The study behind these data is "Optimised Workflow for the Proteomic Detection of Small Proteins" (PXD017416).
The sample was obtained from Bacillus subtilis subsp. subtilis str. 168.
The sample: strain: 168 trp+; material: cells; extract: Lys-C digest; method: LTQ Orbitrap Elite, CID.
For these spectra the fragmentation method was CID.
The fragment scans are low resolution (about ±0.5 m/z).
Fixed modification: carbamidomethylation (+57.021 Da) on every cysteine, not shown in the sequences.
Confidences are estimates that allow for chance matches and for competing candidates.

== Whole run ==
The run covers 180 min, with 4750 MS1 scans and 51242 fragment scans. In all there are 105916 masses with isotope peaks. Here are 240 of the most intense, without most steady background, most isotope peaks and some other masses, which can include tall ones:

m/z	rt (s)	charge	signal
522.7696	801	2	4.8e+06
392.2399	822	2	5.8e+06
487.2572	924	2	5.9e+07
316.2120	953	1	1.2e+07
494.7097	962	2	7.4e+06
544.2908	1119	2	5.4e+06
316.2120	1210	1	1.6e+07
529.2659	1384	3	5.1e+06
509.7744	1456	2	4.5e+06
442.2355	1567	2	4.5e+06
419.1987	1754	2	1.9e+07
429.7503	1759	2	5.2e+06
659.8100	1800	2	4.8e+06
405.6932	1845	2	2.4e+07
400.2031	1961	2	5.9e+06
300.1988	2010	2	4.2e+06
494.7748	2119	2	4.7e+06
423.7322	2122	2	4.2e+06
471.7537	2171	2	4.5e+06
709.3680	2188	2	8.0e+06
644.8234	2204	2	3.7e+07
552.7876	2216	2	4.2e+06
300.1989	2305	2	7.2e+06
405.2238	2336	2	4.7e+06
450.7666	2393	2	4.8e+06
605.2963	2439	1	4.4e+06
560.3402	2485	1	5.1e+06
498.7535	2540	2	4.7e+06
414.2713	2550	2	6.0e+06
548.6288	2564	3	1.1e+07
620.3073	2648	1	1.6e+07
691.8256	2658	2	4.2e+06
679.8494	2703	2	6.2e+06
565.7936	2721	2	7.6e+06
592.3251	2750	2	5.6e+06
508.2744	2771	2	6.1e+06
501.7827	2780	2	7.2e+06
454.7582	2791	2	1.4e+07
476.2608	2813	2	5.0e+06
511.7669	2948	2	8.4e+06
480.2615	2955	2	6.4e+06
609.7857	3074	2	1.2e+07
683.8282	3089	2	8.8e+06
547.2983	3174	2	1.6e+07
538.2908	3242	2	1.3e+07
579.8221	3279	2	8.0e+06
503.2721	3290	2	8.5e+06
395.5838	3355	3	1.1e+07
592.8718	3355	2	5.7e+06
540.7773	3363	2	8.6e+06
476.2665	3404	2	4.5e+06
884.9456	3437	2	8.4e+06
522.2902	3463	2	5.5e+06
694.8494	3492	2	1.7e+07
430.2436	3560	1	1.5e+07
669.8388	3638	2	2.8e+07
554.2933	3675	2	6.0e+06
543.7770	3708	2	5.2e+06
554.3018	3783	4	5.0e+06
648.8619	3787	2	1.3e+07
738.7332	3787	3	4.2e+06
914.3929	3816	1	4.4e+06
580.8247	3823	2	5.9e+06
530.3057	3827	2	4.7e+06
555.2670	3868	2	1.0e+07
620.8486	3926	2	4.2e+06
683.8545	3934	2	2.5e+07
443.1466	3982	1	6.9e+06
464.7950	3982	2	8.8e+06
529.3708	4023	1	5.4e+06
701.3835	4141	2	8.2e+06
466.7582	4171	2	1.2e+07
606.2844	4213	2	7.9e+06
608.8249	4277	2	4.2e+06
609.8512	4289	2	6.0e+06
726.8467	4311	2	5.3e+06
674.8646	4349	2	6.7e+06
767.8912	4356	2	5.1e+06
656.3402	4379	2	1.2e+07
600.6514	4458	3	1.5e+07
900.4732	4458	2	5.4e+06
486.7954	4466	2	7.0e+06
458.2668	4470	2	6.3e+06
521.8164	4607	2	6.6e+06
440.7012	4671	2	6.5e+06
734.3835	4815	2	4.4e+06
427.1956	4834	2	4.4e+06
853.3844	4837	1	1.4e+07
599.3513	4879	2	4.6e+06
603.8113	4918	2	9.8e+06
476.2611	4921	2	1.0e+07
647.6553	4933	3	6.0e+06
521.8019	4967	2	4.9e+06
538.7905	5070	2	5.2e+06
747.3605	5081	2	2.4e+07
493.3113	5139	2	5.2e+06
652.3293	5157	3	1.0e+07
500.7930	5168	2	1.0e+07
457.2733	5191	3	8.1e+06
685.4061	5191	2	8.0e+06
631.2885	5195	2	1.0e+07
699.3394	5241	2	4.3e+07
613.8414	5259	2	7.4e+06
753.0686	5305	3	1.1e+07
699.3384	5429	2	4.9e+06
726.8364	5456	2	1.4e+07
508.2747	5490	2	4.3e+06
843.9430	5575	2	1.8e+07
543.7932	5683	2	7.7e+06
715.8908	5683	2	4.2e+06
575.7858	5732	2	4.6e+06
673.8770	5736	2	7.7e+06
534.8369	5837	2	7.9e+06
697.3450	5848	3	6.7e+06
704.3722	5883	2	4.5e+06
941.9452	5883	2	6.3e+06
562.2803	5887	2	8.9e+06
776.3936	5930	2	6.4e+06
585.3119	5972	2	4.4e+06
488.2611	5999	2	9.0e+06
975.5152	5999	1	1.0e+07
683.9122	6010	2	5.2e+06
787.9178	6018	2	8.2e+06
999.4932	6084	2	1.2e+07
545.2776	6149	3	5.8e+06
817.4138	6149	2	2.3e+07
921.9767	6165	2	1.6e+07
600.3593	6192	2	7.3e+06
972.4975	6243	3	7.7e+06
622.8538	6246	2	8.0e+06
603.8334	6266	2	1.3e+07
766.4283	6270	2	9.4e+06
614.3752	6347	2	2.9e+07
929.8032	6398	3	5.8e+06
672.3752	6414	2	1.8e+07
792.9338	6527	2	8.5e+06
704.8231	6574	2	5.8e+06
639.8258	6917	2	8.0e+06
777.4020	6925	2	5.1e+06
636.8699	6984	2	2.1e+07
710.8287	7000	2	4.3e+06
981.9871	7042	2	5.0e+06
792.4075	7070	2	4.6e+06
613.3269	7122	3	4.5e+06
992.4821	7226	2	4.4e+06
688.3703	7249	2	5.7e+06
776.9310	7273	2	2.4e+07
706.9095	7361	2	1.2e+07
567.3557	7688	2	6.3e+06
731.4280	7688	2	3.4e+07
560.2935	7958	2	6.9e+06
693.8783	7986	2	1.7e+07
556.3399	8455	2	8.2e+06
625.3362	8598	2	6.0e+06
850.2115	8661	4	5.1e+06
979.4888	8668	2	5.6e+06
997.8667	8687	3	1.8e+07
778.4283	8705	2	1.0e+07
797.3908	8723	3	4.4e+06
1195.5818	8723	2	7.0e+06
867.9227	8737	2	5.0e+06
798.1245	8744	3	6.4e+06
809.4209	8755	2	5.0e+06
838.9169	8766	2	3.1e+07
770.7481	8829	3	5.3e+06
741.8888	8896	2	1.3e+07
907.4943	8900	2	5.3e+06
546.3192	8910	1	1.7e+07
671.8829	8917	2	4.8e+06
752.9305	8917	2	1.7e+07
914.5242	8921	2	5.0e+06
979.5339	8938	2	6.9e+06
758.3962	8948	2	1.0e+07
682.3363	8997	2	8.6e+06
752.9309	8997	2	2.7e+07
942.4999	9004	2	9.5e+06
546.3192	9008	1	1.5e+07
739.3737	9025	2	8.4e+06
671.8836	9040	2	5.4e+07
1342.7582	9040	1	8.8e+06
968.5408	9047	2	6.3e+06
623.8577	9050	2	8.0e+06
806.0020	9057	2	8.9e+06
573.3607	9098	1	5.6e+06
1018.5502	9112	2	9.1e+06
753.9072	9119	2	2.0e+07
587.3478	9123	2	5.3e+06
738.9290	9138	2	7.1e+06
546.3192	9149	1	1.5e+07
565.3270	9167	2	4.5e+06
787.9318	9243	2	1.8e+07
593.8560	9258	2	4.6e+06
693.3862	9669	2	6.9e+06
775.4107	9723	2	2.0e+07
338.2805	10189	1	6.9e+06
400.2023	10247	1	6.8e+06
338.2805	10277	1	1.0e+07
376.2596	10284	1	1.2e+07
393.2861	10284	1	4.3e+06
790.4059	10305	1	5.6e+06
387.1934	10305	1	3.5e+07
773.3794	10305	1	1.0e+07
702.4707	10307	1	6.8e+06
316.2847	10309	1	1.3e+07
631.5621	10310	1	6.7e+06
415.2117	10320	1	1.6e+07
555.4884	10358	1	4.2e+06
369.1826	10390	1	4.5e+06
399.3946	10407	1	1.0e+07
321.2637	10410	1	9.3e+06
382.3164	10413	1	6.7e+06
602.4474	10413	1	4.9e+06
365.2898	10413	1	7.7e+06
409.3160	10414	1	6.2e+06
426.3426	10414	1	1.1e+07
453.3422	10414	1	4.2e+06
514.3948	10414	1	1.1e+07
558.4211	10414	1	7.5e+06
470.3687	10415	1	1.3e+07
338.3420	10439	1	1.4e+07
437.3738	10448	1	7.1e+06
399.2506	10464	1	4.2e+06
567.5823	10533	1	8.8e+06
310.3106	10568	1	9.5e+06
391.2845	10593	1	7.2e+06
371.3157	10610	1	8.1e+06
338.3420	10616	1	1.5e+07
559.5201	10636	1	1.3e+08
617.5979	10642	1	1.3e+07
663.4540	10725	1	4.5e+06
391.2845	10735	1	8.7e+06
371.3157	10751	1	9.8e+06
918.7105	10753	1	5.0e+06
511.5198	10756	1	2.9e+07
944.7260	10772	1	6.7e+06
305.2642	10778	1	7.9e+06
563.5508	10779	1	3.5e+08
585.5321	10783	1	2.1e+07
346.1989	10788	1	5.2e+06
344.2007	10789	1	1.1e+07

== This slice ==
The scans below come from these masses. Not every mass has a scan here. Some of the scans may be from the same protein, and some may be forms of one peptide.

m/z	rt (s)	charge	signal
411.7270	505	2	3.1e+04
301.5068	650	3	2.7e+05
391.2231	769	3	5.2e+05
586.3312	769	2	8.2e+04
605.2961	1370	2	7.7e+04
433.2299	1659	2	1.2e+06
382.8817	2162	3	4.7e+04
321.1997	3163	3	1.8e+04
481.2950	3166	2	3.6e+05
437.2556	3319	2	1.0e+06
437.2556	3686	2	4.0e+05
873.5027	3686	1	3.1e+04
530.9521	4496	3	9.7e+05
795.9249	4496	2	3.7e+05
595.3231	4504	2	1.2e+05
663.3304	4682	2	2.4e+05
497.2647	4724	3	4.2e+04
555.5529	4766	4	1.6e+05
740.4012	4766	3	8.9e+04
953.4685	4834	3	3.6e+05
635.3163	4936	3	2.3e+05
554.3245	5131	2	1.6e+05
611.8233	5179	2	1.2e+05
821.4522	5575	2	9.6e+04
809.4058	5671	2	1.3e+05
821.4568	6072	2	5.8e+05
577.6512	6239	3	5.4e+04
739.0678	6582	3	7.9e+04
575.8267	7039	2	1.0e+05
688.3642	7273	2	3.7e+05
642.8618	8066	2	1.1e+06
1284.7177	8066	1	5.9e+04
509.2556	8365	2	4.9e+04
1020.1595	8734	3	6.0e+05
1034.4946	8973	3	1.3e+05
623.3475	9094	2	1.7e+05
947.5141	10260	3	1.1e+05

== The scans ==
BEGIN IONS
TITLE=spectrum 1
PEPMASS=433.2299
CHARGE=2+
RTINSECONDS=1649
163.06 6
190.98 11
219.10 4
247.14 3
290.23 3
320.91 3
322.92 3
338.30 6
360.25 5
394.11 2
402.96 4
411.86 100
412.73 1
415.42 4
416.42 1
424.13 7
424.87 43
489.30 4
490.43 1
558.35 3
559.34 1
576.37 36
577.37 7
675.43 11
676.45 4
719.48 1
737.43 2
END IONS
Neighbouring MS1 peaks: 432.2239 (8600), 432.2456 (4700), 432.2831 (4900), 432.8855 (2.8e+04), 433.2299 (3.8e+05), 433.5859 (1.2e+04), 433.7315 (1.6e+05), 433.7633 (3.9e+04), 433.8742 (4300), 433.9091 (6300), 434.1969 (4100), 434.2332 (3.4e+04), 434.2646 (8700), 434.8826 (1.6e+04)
Peptide matches:
  [Carbamyl]-FVSERGK (prob. 85%)
  something else (prob. 15%)
Interpreted peaks: a1+ 163.06, b1+ 190.98, b2+ 290.23, y6++ 338.30, y3+ 360.25, y4+ 489.30, y4+ iso1 490.43, y5-H2O+ 558.35, y5+ 576.37, y5+ iso1 577.37, y6+ 675.43, y6+ iso1 676.45

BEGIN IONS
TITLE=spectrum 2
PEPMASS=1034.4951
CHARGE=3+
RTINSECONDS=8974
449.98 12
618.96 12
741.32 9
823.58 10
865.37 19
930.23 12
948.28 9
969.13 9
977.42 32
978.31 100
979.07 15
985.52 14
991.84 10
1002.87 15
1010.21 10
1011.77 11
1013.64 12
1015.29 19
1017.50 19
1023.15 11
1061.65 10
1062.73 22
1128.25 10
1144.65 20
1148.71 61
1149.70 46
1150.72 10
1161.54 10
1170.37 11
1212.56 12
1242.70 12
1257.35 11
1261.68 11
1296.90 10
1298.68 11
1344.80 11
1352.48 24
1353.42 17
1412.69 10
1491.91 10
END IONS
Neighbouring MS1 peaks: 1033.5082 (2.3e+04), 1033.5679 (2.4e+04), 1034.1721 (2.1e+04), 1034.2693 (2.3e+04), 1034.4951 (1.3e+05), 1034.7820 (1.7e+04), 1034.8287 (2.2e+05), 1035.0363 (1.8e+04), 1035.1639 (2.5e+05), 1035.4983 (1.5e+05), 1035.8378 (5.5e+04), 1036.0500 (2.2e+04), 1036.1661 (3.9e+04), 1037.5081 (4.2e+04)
Peptide matches:
  [Carbamyl]-SDPTDGHGGFGVGALSLDNISPVFVDVEEK (prob. 25%)
  something else (prob. 75%)
Interpreted peaks: y7+ 865.37, b20++ 977.42, y9+ 1061.65, y10+ 1148.71, y10+ iso1 1149.70, b12+ 1170.37, y11+ 1261.68, b14+ 1298.68

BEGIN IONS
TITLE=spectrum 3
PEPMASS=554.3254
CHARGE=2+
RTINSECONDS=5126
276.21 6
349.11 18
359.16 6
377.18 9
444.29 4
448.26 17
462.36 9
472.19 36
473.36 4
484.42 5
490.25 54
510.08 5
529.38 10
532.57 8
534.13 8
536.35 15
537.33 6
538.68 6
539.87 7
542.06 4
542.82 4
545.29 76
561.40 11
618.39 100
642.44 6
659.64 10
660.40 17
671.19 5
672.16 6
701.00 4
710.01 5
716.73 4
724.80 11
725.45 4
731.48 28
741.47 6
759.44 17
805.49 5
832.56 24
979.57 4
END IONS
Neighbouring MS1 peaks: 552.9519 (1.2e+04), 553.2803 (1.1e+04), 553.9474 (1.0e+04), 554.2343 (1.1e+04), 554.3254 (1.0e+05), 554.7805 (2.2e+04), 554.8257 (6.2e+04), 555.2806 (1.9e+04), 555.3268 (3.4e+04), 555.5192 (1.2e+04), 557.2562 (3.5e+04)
Peptide matches:
  AGFTLGIVTTK (prob. 99%)
Interpreted peaks: b3+ 276.21, y3+ or a4+ 349.11, b4-H2O+ 359.16, b4+ 377.18, y4+ 448.26, b5-H2O+ 472.19, b5-H2O+ iso1 473.36, b5+ 490.25, b6-H2O+ 529.38, precursor-H2O++ 545.29, y5+ 561.40, y6+ 618.39, b7-H2O+ 642.44, b7+ 660.40, y7+ 731.48, b8-H2O+ 741.47, b8+ 759.44, y8+ 832.56, y9+ 979.57

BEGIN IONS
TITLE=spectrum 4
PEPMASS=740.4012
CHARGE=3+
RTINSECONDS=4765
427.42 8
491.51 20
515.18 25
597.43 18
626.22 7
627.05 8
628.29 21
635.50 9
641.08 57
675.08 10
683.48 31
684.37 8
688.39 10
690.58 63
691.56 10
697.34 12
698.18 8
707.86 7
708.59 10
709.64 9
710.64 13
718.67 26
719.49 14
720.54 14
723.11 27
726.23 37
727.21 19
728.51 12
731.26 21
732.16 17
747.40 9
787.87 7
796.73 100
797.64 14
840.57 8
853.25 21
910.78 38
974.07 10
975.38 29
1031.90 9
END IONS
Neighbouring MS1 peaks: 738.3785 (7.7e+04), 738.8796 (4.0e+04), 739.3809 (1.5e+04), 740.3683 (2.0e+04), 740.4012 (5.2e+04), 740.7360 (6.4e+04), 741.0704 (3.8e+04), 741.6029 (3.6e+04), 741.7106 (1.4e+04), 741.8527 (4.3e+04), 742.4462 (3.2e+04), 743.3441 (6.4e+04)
Peptide matches:
  [Carbamyl]-NLEDIVIVSPDHGGVTRARK (prob. 85%)
  something else (prob. 15%)
Interpreted peaks: y9++ 491.51, b4+ 515.18, y11++ 597.43, b5+ 628.29, y12++ 641.08, b12++ or y19+++ 688.39, y13++ 690.58, b13-H2O++ 707.86, y14++ 747.40, y15++ 796.73, b7+ 840.57, y16++ 853.25, y17++ 910.78, y18++ 975.38, y19++ 1031.90

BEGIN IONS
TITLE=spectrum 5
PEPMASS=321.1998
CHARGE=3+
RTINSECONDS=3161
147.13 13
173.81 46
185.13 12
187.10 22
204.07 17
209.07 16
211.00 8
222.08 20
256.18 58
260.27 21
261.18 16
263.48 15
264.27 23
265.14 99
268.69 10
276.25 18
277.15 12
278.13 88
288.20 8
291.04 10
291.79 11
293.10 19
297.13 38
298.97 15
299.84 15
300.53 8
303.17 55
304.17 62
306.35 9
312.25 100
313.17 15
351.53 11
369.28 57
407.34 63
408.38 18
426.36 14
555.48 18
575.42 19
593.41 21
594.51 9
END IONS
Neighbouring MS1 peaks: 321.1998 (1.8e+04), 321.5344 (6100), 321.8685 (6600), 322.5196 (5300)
Peptide matches:
  RVLGEFLK (prob. 99%)
Interpreted peaks: y1+ 147.13, b2+ 256.18, y2+ 260.27, y4++ 268.69, b5++ 278.13, y5++ 297.13, b3+ 369.28, y3+ 407.34, b4+ 426.36, b5+ 555.48, y5+ 593.41, y5+ iso1 594.51

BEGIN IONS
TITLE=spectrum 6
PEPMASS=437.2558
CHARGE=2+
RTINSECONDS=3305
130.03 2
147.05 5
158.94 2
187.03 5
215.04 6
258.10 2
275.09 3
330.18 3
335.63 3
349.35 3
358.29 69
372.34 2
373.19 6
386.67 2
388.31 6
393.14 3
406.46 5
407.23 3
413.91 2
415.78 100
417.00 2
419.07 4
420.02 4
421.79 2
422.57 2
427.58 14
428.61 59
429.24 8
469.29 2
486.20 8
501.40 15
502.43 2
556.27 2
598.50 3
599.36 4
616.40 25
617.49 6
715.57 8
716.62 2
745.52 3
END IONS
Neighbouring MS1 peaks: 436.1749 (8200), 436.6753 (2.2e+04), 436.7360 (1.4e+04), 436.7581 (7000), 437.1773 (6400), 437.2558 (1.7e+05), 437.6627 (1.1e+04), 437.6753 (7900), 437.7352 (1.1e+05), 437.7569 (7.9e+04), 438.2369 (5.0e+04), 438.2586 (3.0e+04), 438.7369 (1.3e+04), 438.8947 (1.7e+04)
Peptide matches:
  [Carbamyl]-DVDLLKK (prob. 85%)
  something else (prob. 15%)
Interpreted peaks: y1+ 147.05, y2+ 275.09, y6++ 358.29, b3+ 373.19, y3+ 388.31, precursor-H2O++ 428.61, b4+ 486.20, y4+ 501.40, y4+ iso1 502.43, y5-H2O+ 598.50, y5+ 616.40, y5+ iso1 617.49, y6+ 715.57, y6+ iso1 716.62

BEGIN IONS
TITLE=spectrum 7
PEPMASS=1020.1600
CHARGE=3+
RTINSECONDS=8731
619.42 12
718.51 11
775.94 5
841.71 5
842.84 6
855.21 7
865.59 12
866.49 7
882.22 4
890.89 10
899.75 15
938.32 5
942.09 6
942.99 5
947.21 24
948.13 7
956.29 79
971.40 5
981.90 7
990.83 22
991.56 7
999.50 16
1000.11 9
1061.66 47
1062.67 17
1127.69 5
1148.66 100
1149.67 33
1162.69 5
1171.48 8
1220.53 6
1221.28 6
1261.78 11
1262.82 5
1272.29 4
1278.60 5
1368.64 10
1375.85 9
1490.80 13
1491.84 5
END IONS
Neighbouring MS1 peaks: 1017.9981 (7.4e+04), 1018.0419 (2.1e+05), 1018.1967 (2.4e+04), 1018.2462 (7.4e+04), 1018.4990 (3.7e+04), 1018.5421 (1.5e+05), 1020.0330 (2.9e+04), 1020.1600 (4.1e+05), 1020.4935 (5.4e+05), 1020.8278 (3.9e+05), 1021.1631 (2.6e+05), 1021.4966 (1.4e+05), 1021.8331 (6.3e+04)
Peptide matches:
  SDPTDGHGGFGVGALSLDNISPVFVDVEEK (prob. 90%)
Interpreted peaks: y5+ 619.42, y6+ 718.51, b17-H2O++ 775.94, y7+ 865.59, y7+ iso1 866.49, b19-H2O++ or b19-NH3++ 890.89, b19++ 899.75, y17++ 938.32, b20-H2O++ or y28-H2O+++ 947.21, b20++ 956.29, b10+ 971.40, b21-H2O++ 990.83, b21++ 999.50, y9+ 1061.66, y9+ iso1 1062.67, b12+ 1127.69, y10+ 1148.66, y10+ iso1 1149.67, y11+ 1261.78, y11+ iso1 1262.82, y25++ 1272.29, b15+ 1368.64, y12+ 1375.85, y13+ 1490.80, y13+ iso1 1491.84

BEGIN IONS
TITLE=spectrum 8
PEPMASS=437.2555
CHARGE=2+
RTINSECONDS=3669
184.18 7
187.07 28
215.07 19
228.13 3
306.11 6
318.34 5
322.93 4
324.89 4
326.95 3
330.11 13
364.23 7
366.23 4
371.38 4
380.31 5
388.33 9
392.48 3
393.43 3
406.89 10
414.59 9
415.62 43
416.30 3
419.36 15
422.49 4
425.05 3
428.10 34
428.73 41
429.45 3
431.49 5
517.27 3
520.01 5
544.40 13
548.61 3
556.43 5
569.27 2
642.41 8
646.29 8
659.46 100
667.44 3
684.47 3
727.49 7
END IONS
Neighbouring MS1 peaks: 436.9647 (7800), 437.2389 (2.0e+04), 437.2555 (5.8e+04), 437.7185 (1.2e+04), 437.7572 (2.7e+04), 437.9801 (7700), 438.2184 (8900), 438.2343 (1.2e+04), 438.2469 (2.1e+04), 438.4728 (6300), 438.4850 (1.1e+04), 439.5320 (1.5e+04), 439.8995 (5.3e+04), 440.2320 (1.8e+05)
Peptide matches:
  DVDLLK[Carbamyl]K (prob. 85%)
  something else (prob. 15%)
Interpreted peaks: a2+ 187.07, b2+ 215.07, y2+ 318.34, b3+ 330.11, precursor-H2O++ 428.73, y3+ 431.49, y4+ 544.40, b5+ 556.43, y5-NH3+ 642.41, y5+ 659.46, b6+ 727.49

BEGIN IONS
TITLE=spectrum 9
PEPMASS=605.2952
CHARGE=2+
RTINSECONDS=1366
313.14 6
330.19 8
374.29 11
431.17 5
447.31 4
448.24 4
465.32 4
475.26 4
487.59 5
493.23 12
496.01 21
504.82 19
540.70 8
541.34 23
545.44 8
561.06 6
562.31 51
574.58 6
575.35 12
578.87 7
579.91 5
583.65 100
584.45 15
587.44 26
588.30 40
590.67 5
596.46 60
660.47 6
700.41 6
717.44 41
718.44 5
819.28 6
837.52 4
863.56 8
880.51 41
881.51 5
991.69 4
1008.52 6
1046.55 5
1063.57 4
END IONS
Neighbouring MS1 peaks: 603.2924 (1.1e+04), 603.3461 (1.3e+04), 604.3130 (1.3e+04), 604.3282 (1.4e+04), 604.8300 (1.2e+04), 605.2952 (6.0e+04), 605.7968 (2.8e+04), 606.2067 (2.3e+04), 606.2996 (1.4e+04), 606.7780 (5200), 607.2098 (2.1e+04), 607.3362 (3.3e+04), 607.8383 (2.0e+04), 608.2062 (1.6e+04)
Peptide matches:
  SNQYGDK[Carbamyl]NLK (prob. 90%)
Interpreted peaks: b3-NH3+ 313.14, b3+ 330.19, y3+ 374.29, a4+ 465.32, b4-H2O+ 475.26, b4+ 493.23, y8-H2O++ 496.01, y8++ 504.82, y4+ 545.44, precursor-H2O++ 596.46, y5+ 660.47, y6-NH3+ 700.41, y6+ 717.44, y6+ iso1 718.44, b7-NH3+ 819.28, y7-NH3+ 863.56, y7+ 880.51, y7+ iso1 881.51, y8+ 1008.52, b9-NH3+ 1046.55, b9+ 1063.57

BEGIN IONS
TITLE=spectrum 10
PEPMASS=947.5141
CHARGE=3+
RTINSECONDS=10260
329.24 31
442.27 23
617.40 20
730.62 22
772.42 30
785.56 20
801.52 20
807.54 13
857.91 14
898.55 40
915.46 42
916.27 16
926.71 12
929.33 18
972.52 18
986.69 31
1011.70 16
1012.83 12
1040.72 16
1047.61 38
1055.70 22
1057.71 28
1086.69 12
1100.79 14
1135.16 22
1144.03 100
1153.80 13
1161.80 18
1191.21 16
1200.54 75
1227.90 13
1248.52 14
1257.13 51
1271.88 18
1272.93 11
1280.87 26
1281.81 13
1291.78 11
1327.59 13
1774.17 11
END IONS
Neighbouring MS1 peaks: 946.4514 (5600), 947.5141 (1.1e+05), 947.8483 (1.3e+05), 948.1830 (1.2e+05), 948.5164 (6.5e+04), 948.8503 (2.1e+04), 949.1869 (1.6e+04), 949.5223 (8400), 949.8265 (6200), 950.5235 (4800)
Peptide matches:
  [Carbamyl]-TAILIDDIIDTAGTITLAANALVENGAK (prob. 85%)
  something else (prob. 15%)
Interpreted peaks: b3+ 329.24, b4+ 442.27, y6+ 617.40, y7+ 730.62, y16++ 772.42, b7+ or b15++ 785.56, y8+ 801.52, y17++ 807.54, y18++ 857.91, b8+ 898.55, y9+ or y19++ 915.46, y20++ 972.52, y10+ 986.69, b9+ 1011.70, b9+ iso1 1012.83, y11-NH3+ 1040.72, y11+ 1057.71, y23++ 1144.03, y24-H2O++ 1191.21, y24++ 1200.54, b11+ 1227.90, y25++ 1257.13, y13+ 1271.88, y13+ iso1 1272.93, b12-H2O+ 1280.87, b12-H2O+ iso1 1281.81

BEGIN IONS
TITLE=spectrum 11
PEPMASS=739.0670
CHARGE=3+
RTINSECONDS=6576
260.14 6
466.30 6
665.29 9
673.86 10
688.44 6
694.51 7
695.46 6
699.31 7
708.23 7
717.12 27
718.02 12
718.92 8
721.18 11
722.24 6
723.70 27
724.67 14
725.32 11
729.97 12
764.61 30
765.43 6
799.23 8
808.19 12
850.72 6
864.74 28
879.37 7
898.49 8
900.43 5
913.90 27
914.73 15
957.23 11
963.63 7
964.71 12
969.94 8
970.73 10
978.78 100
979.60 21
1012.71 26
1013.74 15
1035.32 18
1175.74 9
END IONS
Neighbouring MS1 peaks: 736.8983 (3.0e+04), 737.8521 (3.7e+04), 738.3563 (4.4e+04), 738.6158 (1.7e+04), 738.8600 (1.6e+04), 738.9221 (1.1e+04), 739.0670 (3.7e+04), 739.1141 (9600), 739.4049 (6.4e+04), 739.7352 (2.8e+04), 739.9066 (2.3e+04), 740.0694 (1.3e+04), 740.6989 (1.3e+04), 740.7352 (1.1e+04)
Peptide matches:
  [Carbamyl]-GAARSVLARELNMDSIVEIK (prob. 25%)
  something else (prob. 75%)
Interpreted peaks: y2+ 260.14, y6+ 688.44, y12++ 723.70, b14++ 764.61, b15++ 808.19, b16++ 864.74, b17++ 913.90, b18++ 978.78, b19++ 1035.32

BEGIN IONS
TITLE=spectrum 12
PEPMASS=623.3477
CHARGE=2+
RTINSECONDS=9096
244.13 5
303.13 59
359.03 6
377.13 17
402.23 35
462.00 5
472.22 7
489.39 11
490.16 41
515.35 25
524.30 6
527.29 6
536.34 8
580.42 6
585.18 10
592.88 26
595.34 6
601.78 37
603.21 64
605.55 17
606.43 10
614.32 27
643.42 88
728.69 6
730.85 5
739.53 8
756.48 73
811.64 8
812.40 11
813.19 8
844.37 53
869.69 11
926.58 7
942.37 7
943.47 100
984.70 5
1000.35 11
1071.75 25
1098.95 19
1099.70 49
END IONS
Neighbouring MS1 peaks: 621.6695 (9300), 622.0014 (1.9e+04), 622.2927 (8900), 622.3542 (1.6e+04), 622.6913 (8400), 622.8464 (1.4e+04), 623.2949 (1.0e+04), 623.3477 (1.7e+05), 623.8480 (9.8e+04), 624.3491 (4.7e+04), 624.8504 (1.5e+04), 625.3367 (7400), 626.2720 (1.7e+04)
Peptide matches:
  [Carbamyl]-MSDLLQIVGVK (prob. 90%)
Interpreted peaks: b2-H2O+ 244.13, y3+ 303.13, b3-H2O+ 359.03, b3+ 377.13, y4+ 402.23, b4-H2O+ 472.22, b4+ 490.16, y5+ 515.35, y10-H2O++ 527.29, y10++ 536.34, b5-H2O+ 585.18, b5+ 603.21, precursor-H2O++ 614.32, y6+ 643.42, y7-NH3+ 739.53, y7+ 756.48, b7+ 844.37, y8+ 869.69, b8-NH3+ 926.58, b8+ 943.47, y9+ 984.70, b9+ 1000.35, y10+ 1071.75, b10+ 1099.70

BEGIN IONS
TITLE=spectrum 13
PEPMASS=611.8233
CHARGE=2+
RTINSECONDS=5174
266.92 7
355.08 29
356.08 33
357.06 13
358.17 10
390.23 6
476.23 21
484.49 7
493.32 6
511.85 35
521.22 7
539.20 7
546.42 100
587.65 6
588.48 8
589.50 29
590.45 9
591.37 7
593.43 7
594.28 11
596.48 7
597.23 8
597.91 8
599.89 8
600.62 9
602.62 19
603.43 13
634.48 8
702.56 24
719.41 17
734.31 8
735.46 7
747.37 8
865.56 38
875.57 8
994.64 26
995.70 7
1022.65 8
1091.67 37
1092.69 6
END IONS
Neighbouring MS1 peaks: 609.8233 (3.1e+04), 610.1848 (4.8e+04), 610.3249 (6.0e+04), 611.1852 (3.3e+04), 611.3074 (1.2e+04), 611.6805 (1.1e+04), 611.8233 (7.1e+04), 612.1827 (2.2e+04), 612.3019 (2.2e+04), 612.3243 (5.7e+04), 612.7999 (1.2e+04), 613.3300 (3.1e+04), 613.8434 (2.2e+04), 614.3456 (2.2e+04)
Peptide matches:
  MPEYLIEVTK (prob. 99%)
Interpreted peaks: b3+ 358.17, y4+ 476.23, a4+ 493.32, b4+ 521.22, y9++ 546.42, y5+ 589.50, y5+ iso1 590.45, b5+ 634.48, y6+ 702.56, a6+ 719.41, b6+ 747.37, y7+ 865.56, y8+ 994.64, y8+ iso1 995.70, y9+ 1091.67, y9+ iso1 1092.69

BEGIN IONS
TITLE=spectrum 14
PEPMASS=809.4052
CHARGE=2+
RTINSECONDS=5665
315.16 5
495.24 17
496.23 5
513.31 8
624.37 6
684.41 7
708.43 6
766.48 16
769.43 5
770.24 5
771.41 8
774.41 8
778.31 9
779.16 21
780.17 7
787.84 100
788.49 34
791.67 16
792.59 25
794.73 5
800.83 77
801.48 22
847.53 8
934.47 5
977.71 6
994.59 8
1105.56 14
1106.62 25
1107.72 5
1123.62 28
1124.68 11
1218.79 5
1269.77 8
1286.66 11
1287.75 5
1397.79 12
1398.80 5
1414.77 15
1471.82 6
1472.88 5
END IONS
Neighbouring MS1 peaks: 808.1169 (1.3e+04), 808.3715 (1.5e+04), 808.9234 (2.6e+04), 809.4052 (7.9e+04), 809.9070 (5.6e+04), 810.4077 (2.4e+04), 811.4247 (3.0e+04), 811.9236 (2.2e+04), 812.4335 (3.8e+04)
Peptide matches:
  [Carbamyl]-RSLIGNYFEYQGK (prob. 80%)
  something else (prob. 20%)
Interpreted peaks: y3-NH3+ 315.16, y4+ 495.24, b4+ 513.31, y5+ 624.37, b6+ 684.41, y6+ 771.41, precursor-H2O++ 800.83, b7+ 847.53, y7+ 934.47, b8+ 994.59, y9+ 1105.56, b9-NH3+ 1106.62, b9-NH3+ iso1 1107.72, b9+ 1123.62, b9+ iso1 1124.68, y10+ 1218.79, b10-NH3+ 1269.77, b10+ 1286.66, b10+ iso1 1287.75, b11-NH3+ 1397.79, b11-NH3+ iso1 1398.80, b11+ 1414.77, b12+ 1471.82, b12+ iso1 1472.88

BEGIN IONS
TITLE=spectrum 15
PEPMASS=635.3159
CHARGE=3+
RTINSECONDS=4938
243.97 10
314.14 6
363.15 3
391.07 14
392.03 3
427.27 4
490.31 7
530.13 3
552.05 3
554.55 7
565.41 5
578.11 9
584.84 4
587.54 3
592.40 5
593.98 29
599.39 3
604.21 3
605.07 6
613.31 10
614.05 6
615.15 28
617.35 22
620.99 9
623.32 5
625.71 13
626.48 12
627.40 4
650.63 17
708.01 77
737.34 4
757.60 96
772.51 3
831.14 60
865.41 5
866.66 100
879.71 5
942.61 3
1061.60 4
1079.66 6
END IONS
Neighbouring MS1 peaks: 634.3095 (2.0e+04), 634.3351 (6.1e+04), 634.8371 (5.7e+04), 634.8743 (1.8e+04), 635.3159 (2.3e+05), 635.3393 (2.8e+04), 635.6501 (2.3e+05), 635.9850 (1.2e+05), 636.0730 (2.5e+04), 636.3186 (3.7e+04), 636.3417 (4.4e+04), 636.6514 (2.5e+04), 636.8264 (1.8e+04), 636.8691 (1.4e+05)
Peptide matches:
  [Carbamyl]-EAFVDIGAMHARSTVEK (prob. 90%)
Interpreted peaks: b2+ 243.97, a3+ 363.15, b3+ 391.07, b3+ iso1 392.03, b4+ 490.31, y10++ 565.41, y16+++ 578.11, y11++ 593.98, b5+ 605.07, y12++ 650.63, y13++ 708.01, y14++ 757.60, y15++ 831.14, y16++ 866.66

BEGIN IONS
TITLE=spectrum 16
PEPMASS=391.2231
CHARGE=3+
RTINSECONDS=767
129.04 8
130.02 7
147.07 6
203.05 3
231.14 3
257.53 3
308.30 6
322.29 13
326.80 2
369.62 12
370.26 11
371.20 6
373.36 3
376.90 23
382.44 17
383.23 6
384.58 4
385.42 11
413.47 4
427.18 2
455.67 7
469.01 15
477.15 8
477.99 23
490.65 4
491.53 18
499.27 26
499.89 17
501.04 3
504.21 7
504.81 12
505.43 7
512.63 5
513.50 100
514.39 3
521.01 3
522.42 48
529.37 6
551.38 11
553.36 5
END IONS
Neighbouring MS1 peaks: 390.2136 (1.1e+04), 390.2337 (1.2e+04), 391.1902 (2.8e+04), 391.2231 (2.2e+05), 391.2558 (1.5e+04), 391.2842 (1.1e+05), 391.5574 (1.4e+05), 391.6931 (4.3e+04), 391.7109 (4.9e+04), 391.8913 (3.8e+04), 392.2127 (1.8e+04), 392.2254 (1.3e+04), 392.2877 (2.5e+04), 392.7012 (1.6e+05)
Peptide matches:
  [Carbamyl]-ARSREPITAK (prob. 85%)
  something else (prob. 15%)
Interpreted peaks: y1-H2O+ 129.04, y1+ 147.07, b5++ 322.29, precursor-H2O+++ 385.42, b8-H2O++ 469.01, b8++ 477.99, b9++ 513.50

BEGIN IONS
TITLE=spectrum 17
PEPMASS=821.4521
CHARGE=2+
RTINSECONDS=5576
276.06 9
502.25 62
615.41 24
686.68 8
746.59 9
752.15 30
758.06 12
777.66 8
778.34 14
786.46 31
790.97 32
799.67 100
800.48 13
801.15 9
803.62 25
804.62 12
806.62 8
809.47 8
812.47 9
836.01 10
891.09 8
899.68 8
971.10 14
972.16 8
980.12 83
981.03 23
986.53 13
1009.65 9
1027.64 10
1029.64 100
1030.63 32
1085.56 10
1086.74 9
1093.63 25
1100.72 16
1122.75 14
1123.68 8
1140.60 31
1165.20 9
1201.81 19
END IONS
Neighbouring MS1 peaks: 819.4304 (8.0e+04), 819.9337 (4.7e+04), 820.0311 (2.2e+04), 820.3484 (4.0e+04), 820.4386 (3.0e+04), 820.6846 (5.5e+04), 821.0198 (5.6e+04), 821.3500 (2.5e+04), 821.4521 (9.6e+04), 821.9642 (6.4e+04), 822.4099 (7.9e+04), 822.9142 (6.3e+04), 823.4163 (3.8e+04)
Peptide matches:
  ELVVTNSIK[Carbamyl]LPEEK (prob. 90%)
Interpreted peaks: y2+ 276.06, y4+ 502.25, y5+ 615.41, y6+ 786.46, precursor-H2O++ 812.47, y7+ 899.68, y8+ 986.53, b9-H2O+ 1009.65, b9+ 1027.64, y9+ 1100.72, b10-H2O+ 1122.75, b10+ 1140.60, y10+ 1201.81

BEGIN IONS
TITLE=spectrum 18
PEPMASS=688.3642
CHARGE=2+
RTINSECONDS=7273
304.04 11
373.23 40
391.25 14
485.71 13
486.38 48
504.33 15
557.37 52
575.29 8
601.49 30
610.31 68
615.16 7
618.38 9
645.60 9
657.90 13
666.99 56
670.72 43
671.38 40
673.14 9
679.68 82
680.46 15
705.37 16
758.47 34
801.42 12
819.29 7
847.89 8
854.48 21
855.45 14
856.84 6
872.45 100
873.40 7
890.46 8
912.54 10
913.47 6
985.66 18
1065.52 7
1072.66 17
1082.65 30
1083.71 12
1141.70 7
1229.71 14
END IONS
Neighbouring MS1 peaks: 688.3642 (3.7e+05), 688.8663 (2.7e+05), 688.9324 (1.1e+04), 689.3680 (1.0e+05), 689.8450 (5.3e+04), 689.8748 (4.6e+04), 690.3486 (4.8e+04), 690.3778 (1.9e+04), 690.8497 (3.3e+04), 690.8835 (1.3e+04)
Peptide matches:
  [Carbamyl]-IFSLNSNPELAK (prob. 90%)
Interpreted peaks: b3-H2O+ 373.23, b3+ 391.25, b4-H2O+ 486.38, b4+ 504.33, y5+ 557.37, y11++ 610.31, b5+ 618.38, y6+ 671.38, precursor-H2O++ 679.68, b6+ 705.37, y7+ 758.47, b7-H2O+ 801.42, b7+ 819.29, y8-H2O+ 854.48, y8+ 872.45, y8+ iso1 873.40, y9+ 985.66, y10+ 1072.66, b10-NH3+ 1141.70, b11+ 1229.71

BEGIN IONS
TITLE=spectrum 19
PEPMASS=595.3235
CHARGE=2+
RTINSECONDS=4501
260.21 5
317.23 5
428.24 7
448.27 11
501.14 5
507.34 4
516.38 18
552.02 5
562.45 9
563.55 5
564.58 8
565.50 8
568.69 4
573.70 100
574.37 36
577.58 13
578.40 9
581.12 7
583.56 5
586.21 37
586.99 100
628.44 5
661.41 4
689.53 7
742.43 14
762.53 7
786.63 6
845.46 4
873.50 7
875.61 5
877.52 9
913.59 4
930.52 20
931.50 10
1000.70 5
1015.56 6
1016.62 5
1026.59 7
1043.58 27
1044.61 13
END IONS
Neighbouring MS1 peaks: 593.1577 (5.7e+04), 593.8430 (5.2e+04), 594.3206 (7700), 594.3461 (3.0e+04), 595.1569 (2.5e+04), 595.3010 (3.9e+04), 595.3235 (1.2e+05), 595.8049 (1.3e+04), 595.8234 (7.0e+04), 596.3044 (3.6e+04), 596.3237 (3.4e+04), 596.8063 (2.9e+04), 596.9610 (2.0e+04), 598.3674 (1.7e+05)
Peptide matches:
  [Carbamyl]-LRDTVNMGLK (prob. 85%)
  something else (prob. 15%)
Interpreted peaks: y2+ 260.21, y3+ 317.23, b3+ 428.24, y4+ 448.27, y5+ 562.45, precursor-H2O++ 586.21, b5+ 628.44, y6+ 661.41, b6+ 742.43, y7+ 762.53, a7+ 845.46, b7+ 873.50, y8+ 877.52, b8-NH3+ 913.59, b8+ 930.52, b8+ iso1 931.50, b9-NH3+ 1026.59, b9+ 1043.58, b9+ iso1 1044.61

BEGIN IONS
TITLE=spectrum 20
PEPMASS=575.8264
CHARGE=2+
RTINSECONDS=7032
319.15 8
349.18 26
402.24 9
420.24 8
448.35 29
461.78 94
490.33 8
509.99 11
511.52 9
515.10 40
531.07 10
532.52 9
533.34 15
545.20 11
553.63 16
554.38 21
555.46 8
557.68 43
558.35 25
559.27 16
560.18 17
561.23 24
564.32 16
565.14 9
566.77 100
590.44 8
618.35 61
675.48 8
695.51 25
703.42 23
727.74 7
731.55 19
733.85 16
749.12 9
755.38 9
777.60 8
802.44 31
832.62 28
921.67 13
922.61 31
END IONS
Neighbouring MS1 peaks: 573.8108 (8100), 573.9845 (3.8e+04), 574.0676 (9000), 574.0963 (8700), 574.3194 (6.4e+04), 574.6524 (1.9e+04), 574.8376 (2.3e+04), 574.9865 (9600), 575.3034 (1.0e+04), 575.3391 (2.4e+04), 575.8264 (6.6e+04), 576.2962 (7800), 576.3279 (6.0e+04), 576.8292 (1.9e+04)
Relative to scan 3, the neutral mass is about 43.00 Da heavier. The peaks in common include that scan's y4+, y6+, y7+ and y8+. Shifted by that mass: that scan's b3+ to 319.15, b4+ to 420.24, b5+ to 533.34, b7+ to 703.42, b8+ to 802.44.
Peptide matches:
  [Carbamyl]-AGFTLGIVTTK (prob. 85%)
  something else (prob. 15%)
Interpreted peaks: b3+ 319.15, y3+ 349.18, b4-H2O+ 402.24, b4+ 420.24, y4+ 448.35, y9++ 490.33, b5+ 533.34, precursor-H2O++ 566.77, b6+ 590.44, y6+ 618.35, a7+ 675.48, b7+ 703.42, y7+ 731.55, b8+ 802.44, y8+ 832.62

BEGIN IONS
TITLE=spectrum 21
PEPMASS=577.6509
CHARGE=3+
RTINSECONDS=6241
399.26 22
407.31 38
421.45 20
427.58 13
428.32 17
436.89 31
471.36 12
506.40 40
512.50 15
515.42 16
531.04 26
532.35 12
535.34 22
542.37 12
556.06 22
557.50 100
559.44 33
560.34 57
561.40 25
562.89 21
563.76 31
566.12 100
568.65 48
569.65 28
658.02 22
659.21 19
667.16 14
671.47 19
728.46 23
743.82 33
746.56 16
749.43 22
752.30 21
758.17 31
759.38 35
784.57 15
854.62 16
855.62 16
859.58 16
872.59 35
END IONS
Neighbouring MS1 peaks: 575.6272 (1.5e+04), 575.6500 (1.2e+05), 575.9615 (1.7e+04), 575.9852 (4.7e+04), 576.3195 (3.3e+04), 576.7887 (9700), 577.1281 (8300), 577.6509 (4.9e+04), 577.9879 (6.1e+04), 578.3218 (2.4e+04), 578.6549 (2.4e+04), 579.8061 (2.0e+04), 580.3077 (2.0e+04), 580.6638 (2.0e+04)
Relative to scan 18, the neutral mass is about 355.22 Da heavier. The peaks in common include that scan's y5+, y6+ and y8+. Shifted by that mass: scan 18's b3+ to 746.56 (b6+ here), b4+ to 859.58 (b7+ here).
Peptide matches:
  [Carbamyl]-NLKIFSLNSNPELAK (prob. 65%)
  NLK[Carbamyl]IFSLNSNPELAK (prob. 25%)
Too few site-determining ions to place the modification firmly.
Interpreted peaks, taking the likeliest candidate: b3+ 399.26, b7-H2O++ 421.45, y8++ 436.89, b4+ 512.50, b9++ 531.04, y5+ 557.50, y12++ 667.16, y6+ 671.47, b6-H2O+ 728.46, b6+ 746.56, b7+ 859.58, y8+ 872.59

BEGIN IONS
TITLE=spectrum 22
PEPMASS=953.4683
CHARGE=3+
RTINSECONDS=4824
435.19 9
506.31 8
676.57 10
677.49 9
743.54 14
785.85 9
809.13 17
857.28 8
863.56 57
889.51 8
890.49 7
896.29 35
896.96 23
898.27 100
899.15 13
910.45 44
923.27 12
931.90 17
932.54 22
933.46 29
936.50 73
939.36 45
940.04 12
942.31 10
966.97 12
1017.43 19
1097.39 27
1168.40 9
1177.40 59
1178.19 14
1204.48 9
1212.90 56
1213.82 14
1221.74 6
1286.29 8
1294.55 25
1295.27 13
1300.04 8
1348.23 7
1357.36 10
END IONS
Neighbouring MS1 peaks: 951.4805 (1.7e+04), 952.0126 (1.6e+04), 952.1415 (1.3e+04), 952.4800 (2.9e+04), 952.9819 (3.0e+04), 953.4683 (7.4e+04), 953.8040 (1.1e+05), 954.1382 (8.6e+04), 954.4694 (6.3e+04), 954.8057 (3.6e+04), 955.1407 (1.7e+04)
Peptide matches:
  [Carbamyl]-EVYACCTHPVLSGPAVERINNSTIK (prob. 35%)
  something else (prob. 65%)
Interpreted peaks: b3+ 435.19, b4+ 506.31, y6+ 676.57, y14++ 743.54, y23+++ 863.56, y24+++ 896.29, y17++ 898.27, y18++ 966.97, y19++ 1017.43, y20++ 1097.39, y21++ 1177.40, y22++ 1212.90, y23++ 1294.55, b23++ 1300.04

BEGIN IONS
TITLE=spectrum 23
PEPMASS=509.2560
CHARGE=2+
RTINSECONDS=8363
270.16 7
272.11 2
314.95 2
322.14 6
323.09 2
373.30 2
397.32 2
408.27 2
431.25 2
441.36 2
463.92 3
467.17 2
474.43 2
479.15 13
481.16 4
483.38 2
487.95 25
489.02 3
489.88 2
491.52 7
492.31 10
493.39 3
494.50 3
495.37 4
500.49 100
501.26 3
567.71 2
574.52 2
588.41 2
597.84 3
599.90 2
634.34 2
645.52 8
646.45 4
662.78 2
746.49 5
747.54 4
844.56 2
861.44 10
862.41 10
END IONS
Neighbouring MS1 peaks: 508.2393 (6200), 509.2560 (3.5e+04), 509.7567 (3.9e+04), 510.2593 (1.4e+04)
Peptide matches:
  [Carbamyl]-IDTGFFFK (prob. 85%)
  something else (prob. 15%)
Interpreted peaks: b2+ 272.11, b3+ 373.30, y3+ 441.36, precursor-H2O++ 500.49, y5+ 645.52, y5+ iso1 646.45, y6+ 746.49, y7+ 861.44

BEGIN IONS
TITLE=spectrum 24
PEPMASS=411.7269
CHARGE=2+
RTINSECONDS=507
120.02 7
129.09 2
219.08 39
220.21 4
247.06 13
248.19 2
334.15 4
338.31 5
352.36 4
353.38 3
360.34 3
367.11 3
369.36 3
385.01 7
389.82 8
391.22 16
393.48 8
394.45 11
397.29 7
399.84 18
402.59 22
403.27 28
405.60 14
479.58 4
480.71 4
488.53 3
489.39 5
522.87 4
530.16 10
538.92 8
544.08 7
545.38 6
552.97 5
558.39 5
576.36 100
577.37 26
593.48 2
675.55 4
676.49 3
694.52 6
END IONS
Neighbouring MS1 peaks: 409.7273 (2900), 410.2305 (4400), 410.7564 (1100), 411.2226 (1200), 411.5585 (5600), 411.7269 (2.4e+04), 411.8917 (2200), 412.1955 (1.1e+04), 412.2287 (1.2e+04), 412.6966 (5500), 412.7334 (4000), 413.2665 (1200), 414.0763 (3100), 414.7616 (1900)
Compared with scan 1, this peptide measures about 43.01 Da lighter. Shared peaks include scan 1's y3+, y4+, y5+, y6+ and y6++. Moved by the same mass: scan 1's b2+ to 247.06.
Peptide matches:
  FVSERGK (prob. 95%)
Interpreted peaks: y1-H2O+ 129.09, a2+ 219.08, b2+ 247.06, b3+ 334.15, y6++ 338.31, y3+ 360.34, precursor-H2O++ 402.59, y4+ 489.39, y5-H2O+ 558.39, y5+ 576.36, y5+ iso1 577.37, y6+ 675.55

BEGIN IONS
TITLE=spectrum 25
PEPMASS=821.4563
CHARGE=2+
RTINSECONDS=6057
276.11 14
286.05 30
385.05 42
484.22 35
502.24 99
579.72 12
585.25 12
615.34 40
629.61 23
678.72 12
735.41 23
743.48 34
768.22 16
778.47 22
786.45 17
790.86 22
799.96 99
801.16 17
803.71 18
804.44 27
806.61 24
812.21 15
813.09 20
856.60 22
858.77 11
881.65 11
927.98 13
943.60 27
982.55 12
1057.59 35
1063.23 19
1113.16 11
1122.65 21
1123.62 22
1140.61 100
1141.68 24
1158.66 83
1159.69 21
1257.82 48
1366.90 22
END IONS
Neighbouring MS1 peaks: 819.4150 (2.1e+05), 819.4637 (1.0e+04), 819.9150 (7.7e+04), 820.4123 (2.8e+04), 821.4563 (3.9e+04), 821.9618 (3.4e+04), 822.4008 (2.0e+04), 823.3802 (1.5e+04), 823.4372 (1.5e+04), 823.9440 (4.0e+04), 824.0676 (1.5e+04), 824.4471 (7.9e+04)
Same precursor as scan 17, but 8 min later. A modification may sit on another residue here, which would move the fragments between the two sites. Shared peaks include scan 17's b10+, y2+, y4+ and y5+.
Peptide matches:
  [Carbamyl]-ELVVTNSIKLPEEK (prob. 90%)
Interpreted peaks: y2+ 276.11, b2+ 286.05, b3+ 385.05, b4+ 484.22, y4+ 502.24, y10++ 579.72, b5+ 585.25, y5+ 615.34, y11++ 629.61, y13++ 735.41, y6+ 743.48, b7+ 786.45, precursor-H2O++ 812.21, y7+ 856.60, y8+ 943.60, y9+ 1057.59, b10-H2O+ 1122.65, b10-NH3+ 1123.62, b10+ 1140.61, b10+ iso1 1141.68, y10+ 1158.66, y10+ iso1 1159.69, y11+ 1257.82, b12+ 1366.90

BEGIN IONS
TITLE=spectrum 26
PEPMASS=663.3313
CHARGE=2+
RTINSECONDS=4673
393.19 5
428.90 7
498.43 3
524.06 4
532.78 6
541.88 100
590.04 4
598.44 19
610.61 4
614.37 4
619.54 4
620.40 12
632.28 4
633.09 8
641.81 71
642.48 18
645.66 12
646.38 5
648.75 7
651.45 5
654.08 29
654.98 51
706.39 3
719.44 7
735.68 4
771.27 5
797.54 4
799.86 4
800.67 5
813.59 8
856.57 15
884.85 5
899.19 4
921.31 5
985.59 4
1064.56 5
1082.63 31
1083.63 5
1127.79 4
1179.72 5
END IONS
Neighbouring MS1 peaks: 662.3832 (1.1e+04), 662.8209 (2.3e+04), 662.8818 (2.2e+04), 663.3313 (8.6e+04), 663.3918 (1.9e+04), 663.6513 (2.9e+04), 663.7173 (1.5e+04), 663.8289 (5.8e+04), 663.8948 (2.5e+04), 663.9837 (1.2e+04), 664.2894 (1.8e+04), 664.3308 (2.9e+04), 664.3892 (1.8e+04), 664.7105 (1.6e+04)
Peptide matches:
  [Carbamyl]-SLPEHVNLMDK (prob. 80%)
  something else (prob. 20%)
Interpreted peaks: y3+ 393.19, y7++ 428.90, y9++ 541.88, y10++ 598.44, y5+ 620.40, precursor-H2O++ 654.08, b6+ 706.39, y6+ 719.44, y7+ 856.57, y8+ 985.59, y9+ 1082.63, y9+ iso1 1083.63, b10+ 1179.72

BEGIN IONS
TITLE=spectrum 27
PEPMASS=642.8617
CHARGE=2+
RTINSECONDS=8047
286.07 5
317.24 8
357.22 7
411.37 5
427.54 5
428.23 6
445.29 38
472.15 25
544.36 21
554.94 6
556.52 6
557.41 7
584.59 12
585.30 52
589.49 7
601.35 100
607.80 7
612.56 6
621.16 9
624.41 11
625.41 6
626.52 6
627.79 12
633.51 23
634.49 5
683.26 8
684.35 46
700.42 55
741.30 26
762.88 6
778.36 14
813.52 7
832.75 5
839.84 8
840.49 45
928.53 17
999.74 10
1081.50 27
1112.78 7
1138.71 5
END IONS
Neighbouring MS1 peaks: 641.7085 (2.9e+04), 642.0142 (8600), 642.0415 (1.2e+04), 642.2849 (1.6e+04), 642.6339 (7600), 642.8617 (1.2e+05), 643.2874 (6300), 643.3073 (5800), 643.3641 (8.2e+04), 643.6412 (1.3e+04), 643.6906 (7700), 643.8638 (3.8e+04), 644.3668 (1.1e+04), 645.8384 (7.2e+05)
Peptide matches:
  [Carbamyl]-EIADIVGVQLGK (prob. 90%)
Interpreted peaks: b2+ 286.07, y3+ 317.24, b3+ 357.22, y4-NH3+ 428.23, y4+ 445.29, b4+ 472.15, y5+ 544.36, b5+ 585.30, y6+ 601.35, b6+ 684.35, y7+ 700.42, b7+ 741.30, y8+ 813.52, b8+ 840.49, y9+ 928.53, y10+ 999.74, b10+ 1081.50, y11+ 1112.78, b11+ 1138.71

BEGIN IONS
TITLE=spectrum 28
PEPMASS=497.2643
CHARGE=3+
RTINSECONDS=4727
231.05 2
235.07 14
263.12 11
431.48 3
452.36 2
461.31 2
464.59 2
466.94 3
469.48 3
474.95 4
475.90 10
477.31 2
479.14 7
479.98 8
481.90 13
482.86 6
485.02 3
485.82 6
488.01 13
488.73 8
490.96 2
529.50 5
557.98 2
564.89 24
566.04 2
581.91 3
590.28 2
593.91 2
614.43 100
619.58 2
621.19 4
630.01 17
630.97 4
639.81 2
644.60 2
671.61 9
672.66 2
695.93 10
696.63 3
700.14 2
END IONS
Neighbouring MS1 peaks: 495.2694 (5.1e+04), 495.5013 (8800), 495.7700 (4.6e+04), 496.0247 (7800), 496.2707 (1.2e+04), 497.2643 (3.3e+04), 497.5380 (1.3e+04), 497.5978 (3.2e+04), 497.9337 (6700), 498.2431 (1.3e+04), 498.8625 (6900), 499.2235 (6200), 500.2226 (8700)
Peptide matches:
  VYVAVNAIFHNDK (prob. 99%)
Interpreted peaks: a2+ 235.07, b2+ 263.12, y9++ 529.50, b10++ 557.98, y10++ 564.89, y11++ 614.43, y12++ 695.93

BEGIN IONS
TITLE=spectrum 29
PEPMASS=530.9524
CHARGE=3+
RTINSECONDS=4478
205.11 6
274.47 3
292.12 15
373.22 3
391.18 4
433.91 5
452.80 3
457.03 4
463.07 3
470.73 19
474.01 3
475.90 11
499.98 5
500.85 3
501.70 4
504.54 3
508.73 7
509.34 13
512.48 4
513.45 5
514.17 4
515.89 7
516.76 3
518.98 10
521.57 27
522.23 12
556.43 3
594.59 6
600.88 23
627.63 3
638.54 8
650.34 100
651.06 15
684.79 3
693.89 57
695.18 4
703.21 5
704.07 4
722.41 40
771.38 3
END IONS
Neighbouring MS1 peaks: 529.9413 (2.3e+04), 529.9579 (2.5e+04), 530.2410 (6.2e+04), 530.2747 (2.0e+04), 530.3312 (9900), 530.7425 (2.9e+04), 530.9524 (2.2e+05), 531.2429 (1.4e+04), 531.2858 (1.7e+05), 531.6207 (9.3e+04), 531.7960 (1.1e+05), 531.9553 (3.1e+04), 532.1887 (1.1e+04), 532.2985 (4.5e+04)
Peptide matches:
  RARQMALLPYVSGE (prob. 99%)
Interpreted peaks: y2+ 205.11, y3+ 292.12, y4-H2O+ 373.22, y4+ 391.18, b8++ 470.73, b10++ 600.88, b11++ 650.34, b12++ 693.89, b13++ 722.41

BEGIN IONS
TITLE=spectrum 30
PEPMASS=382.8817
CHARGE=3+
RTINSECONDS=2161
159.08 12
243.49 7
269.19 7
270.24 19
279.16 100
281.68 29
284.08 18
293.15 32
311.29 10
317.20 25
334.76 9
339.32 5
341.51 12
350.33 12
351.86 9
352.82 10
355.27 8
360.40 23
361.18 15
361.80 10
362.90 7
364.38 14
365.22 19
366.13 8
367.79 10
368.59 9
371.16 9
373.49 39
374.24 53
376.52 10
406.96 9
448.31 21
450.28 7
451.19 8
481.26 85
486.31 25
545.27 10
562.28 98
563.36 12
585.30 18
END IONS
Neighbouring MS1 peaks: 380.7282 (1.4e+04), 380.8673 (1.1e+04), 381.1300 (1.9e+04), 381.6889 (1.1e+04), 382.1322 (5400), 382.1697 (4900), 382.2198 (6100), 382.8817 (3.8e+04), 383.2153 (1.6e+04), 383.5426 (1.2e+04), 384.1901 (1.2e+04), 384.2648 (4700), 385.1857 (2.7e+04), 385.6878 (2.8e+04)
Against scan 19, this peptide measures about 43.01 Da lighter. Recurring here: scan 19's y3+, y4+ and y5+. Shifted by that mass: that scan's b5+ to 585.30.
Peptide matches:
  LRDTVNMGLK (prob. 99%)
Interpreted peaks: y3++ 159.08, b2+ 270.24, y5++ 281.68, b5++ 293.15, y3+ 317.20, b6++ 350.33, y4+ 448.31, b4+ 486.31, y5-NH3+ 545.27, y5+ 562.28, y5+ iso1 563.36, b5+ 585.30

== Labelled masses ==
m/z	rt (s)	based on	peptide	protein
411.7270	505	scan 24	FVSERGK	rpsR
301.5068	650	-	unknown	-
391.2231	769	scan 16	[Carbamyl]-ARSREPITAK	prs
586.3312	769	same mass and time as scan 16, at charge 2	[Carbamyl]-ARSREPITAK	prs
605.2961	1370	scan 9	SNQYGDK[Carbamyl]NLK	prs
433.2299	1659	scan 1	[Carbamyl]-FVSERGK	rpsR
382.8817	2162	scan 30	LRDTVNMGLK	ppaX
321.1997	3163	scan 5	RVLGEFLK	ywhD
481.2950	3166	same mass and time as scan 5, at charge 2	RVLGEFLK	ywhD
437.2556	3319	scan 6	[Carbamyl]-DVDLLKK	rpsR
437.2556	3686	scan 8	DVDLLK[Carbamyl]K	rpsR
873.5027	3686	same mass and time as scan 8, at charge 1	DVDLLK[Carbamyl]K	rpsR
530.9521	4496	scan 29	RARQMALLPYVSGE	rpsR
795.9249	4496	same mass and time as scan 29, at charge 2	RARQMALLPYVSGE	rpsR
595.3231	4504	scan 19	[Carbamyl]-LRDTVNMGLK	ppaX
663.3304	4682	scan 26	[Carbamyl]-SLPEHVNLMDK (uncertain)	ywhD, if the peptide is right
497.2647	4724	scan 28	VYVAVNAIFHNDK	trhP2
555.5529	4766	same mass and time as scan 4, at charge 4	[Carbamyl]-NLEDIVIVSPDHGGVTRARK	prs
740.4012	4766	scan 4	[Carbamyl]-NLEDIVIVSPDHGGVTRARK	prs
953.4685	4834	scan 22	[Carbamyl]-EVYACCTHPVLSGPAVERINNSTIK (only a guess)	prs, if the peptide is right
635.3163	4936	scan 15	[Carbamyl]-EAFVDIGAMHARSTVEK	ywhD
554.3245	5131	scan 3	AGFTLGIVTTK	ppaX
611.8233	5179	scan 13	MPEYLIEVTK	trhP2
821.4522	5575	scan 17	ELVVTNSIK[Carbamyl]LPEEK	prs
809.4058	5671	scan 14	[Carbamyl]-RSLIGNYFEYQGK (uncertain)	trhP2, if the peptide is right
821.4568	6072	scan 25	[Carbamyl]-ELVVTNSIKLPEEK	prs
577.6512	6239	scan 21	[Carbamyl]-NLKIFSLNSNPELAK (site uncertain)	prs
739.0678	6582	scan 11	[Carbamyl]-GAARSVLARELNMDSIVEIK (only a guess)	trhP2, if the peptide is right
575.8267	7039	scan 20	[Carbamyl]-AGFTLGIVTTK	ppaX
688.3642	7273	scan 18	[Carbamyl]-IFSLNSNPELAK	prs
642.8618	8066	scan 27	[Carbamyl]-EIADIVGVQLGK	prs
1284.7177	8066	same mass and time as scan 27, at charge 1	[Carbamyl]-EIADIVGVQLGK	prs
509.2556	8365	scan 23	[Carbamyl]-IDTGFFFK	trhP2
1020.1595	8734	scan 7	SDPTDGHGGFGVGALSLDNISPVFVDVEEK	ywhD
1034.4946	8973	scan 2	[Carbamyl]-SDPTDGHGGFGVGALSLDNISPVFVDVEEK (only a guess)	ywhD, if the peptide is right
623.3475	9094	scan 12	[Carbamyl]-MSDLLQIVGVK	ppaX
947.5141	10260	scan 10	[Carbamyl]-TAILIDDIIDTAGTITLAANALVENGAK	prs

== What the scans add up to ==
- Scans 1, 6, 8, 24 and 29: 3 peptides of Small ribosomal subunit protein bS18 (rpsR, P21475). These scans cover residues 30-43 and 66-79 of its 79 residues.
- Scans 3, 12, 19, 20 and 30: 3 peptides of Pyrophosphatase PpaX (ppaX, Q9JMQ2). These scans cover residues 100-120 and 206-216 of its 216 residues.
- Scans 4, 9, 10, 16, 17, 18, 21, 25 and 27: 8 peptides of Ribose-phosphate pyrophosphokinase (prs, P14193). These scans cover residues 2-35, 107-116, 165-184, 219-246 and 272-285 of its 317 residues. Scan 22 may belong here too.
- Scans 5, 7 and 15: 3 peptides of Uncharacterized protein YwhD (ywhD, P70996). These scans cover residues 16-62 and 142-149 of its 172 residues. Scans 2 and 26 may belong here too.
- Scans 13, 23 and 28: 3 peptides of tRNA hydroxylation protein P2 (trhP2, O32035). These scans cover residues 61-73, 252-261 and 298-305 of its 309 residues. Scans 11 and 14 may belong here too.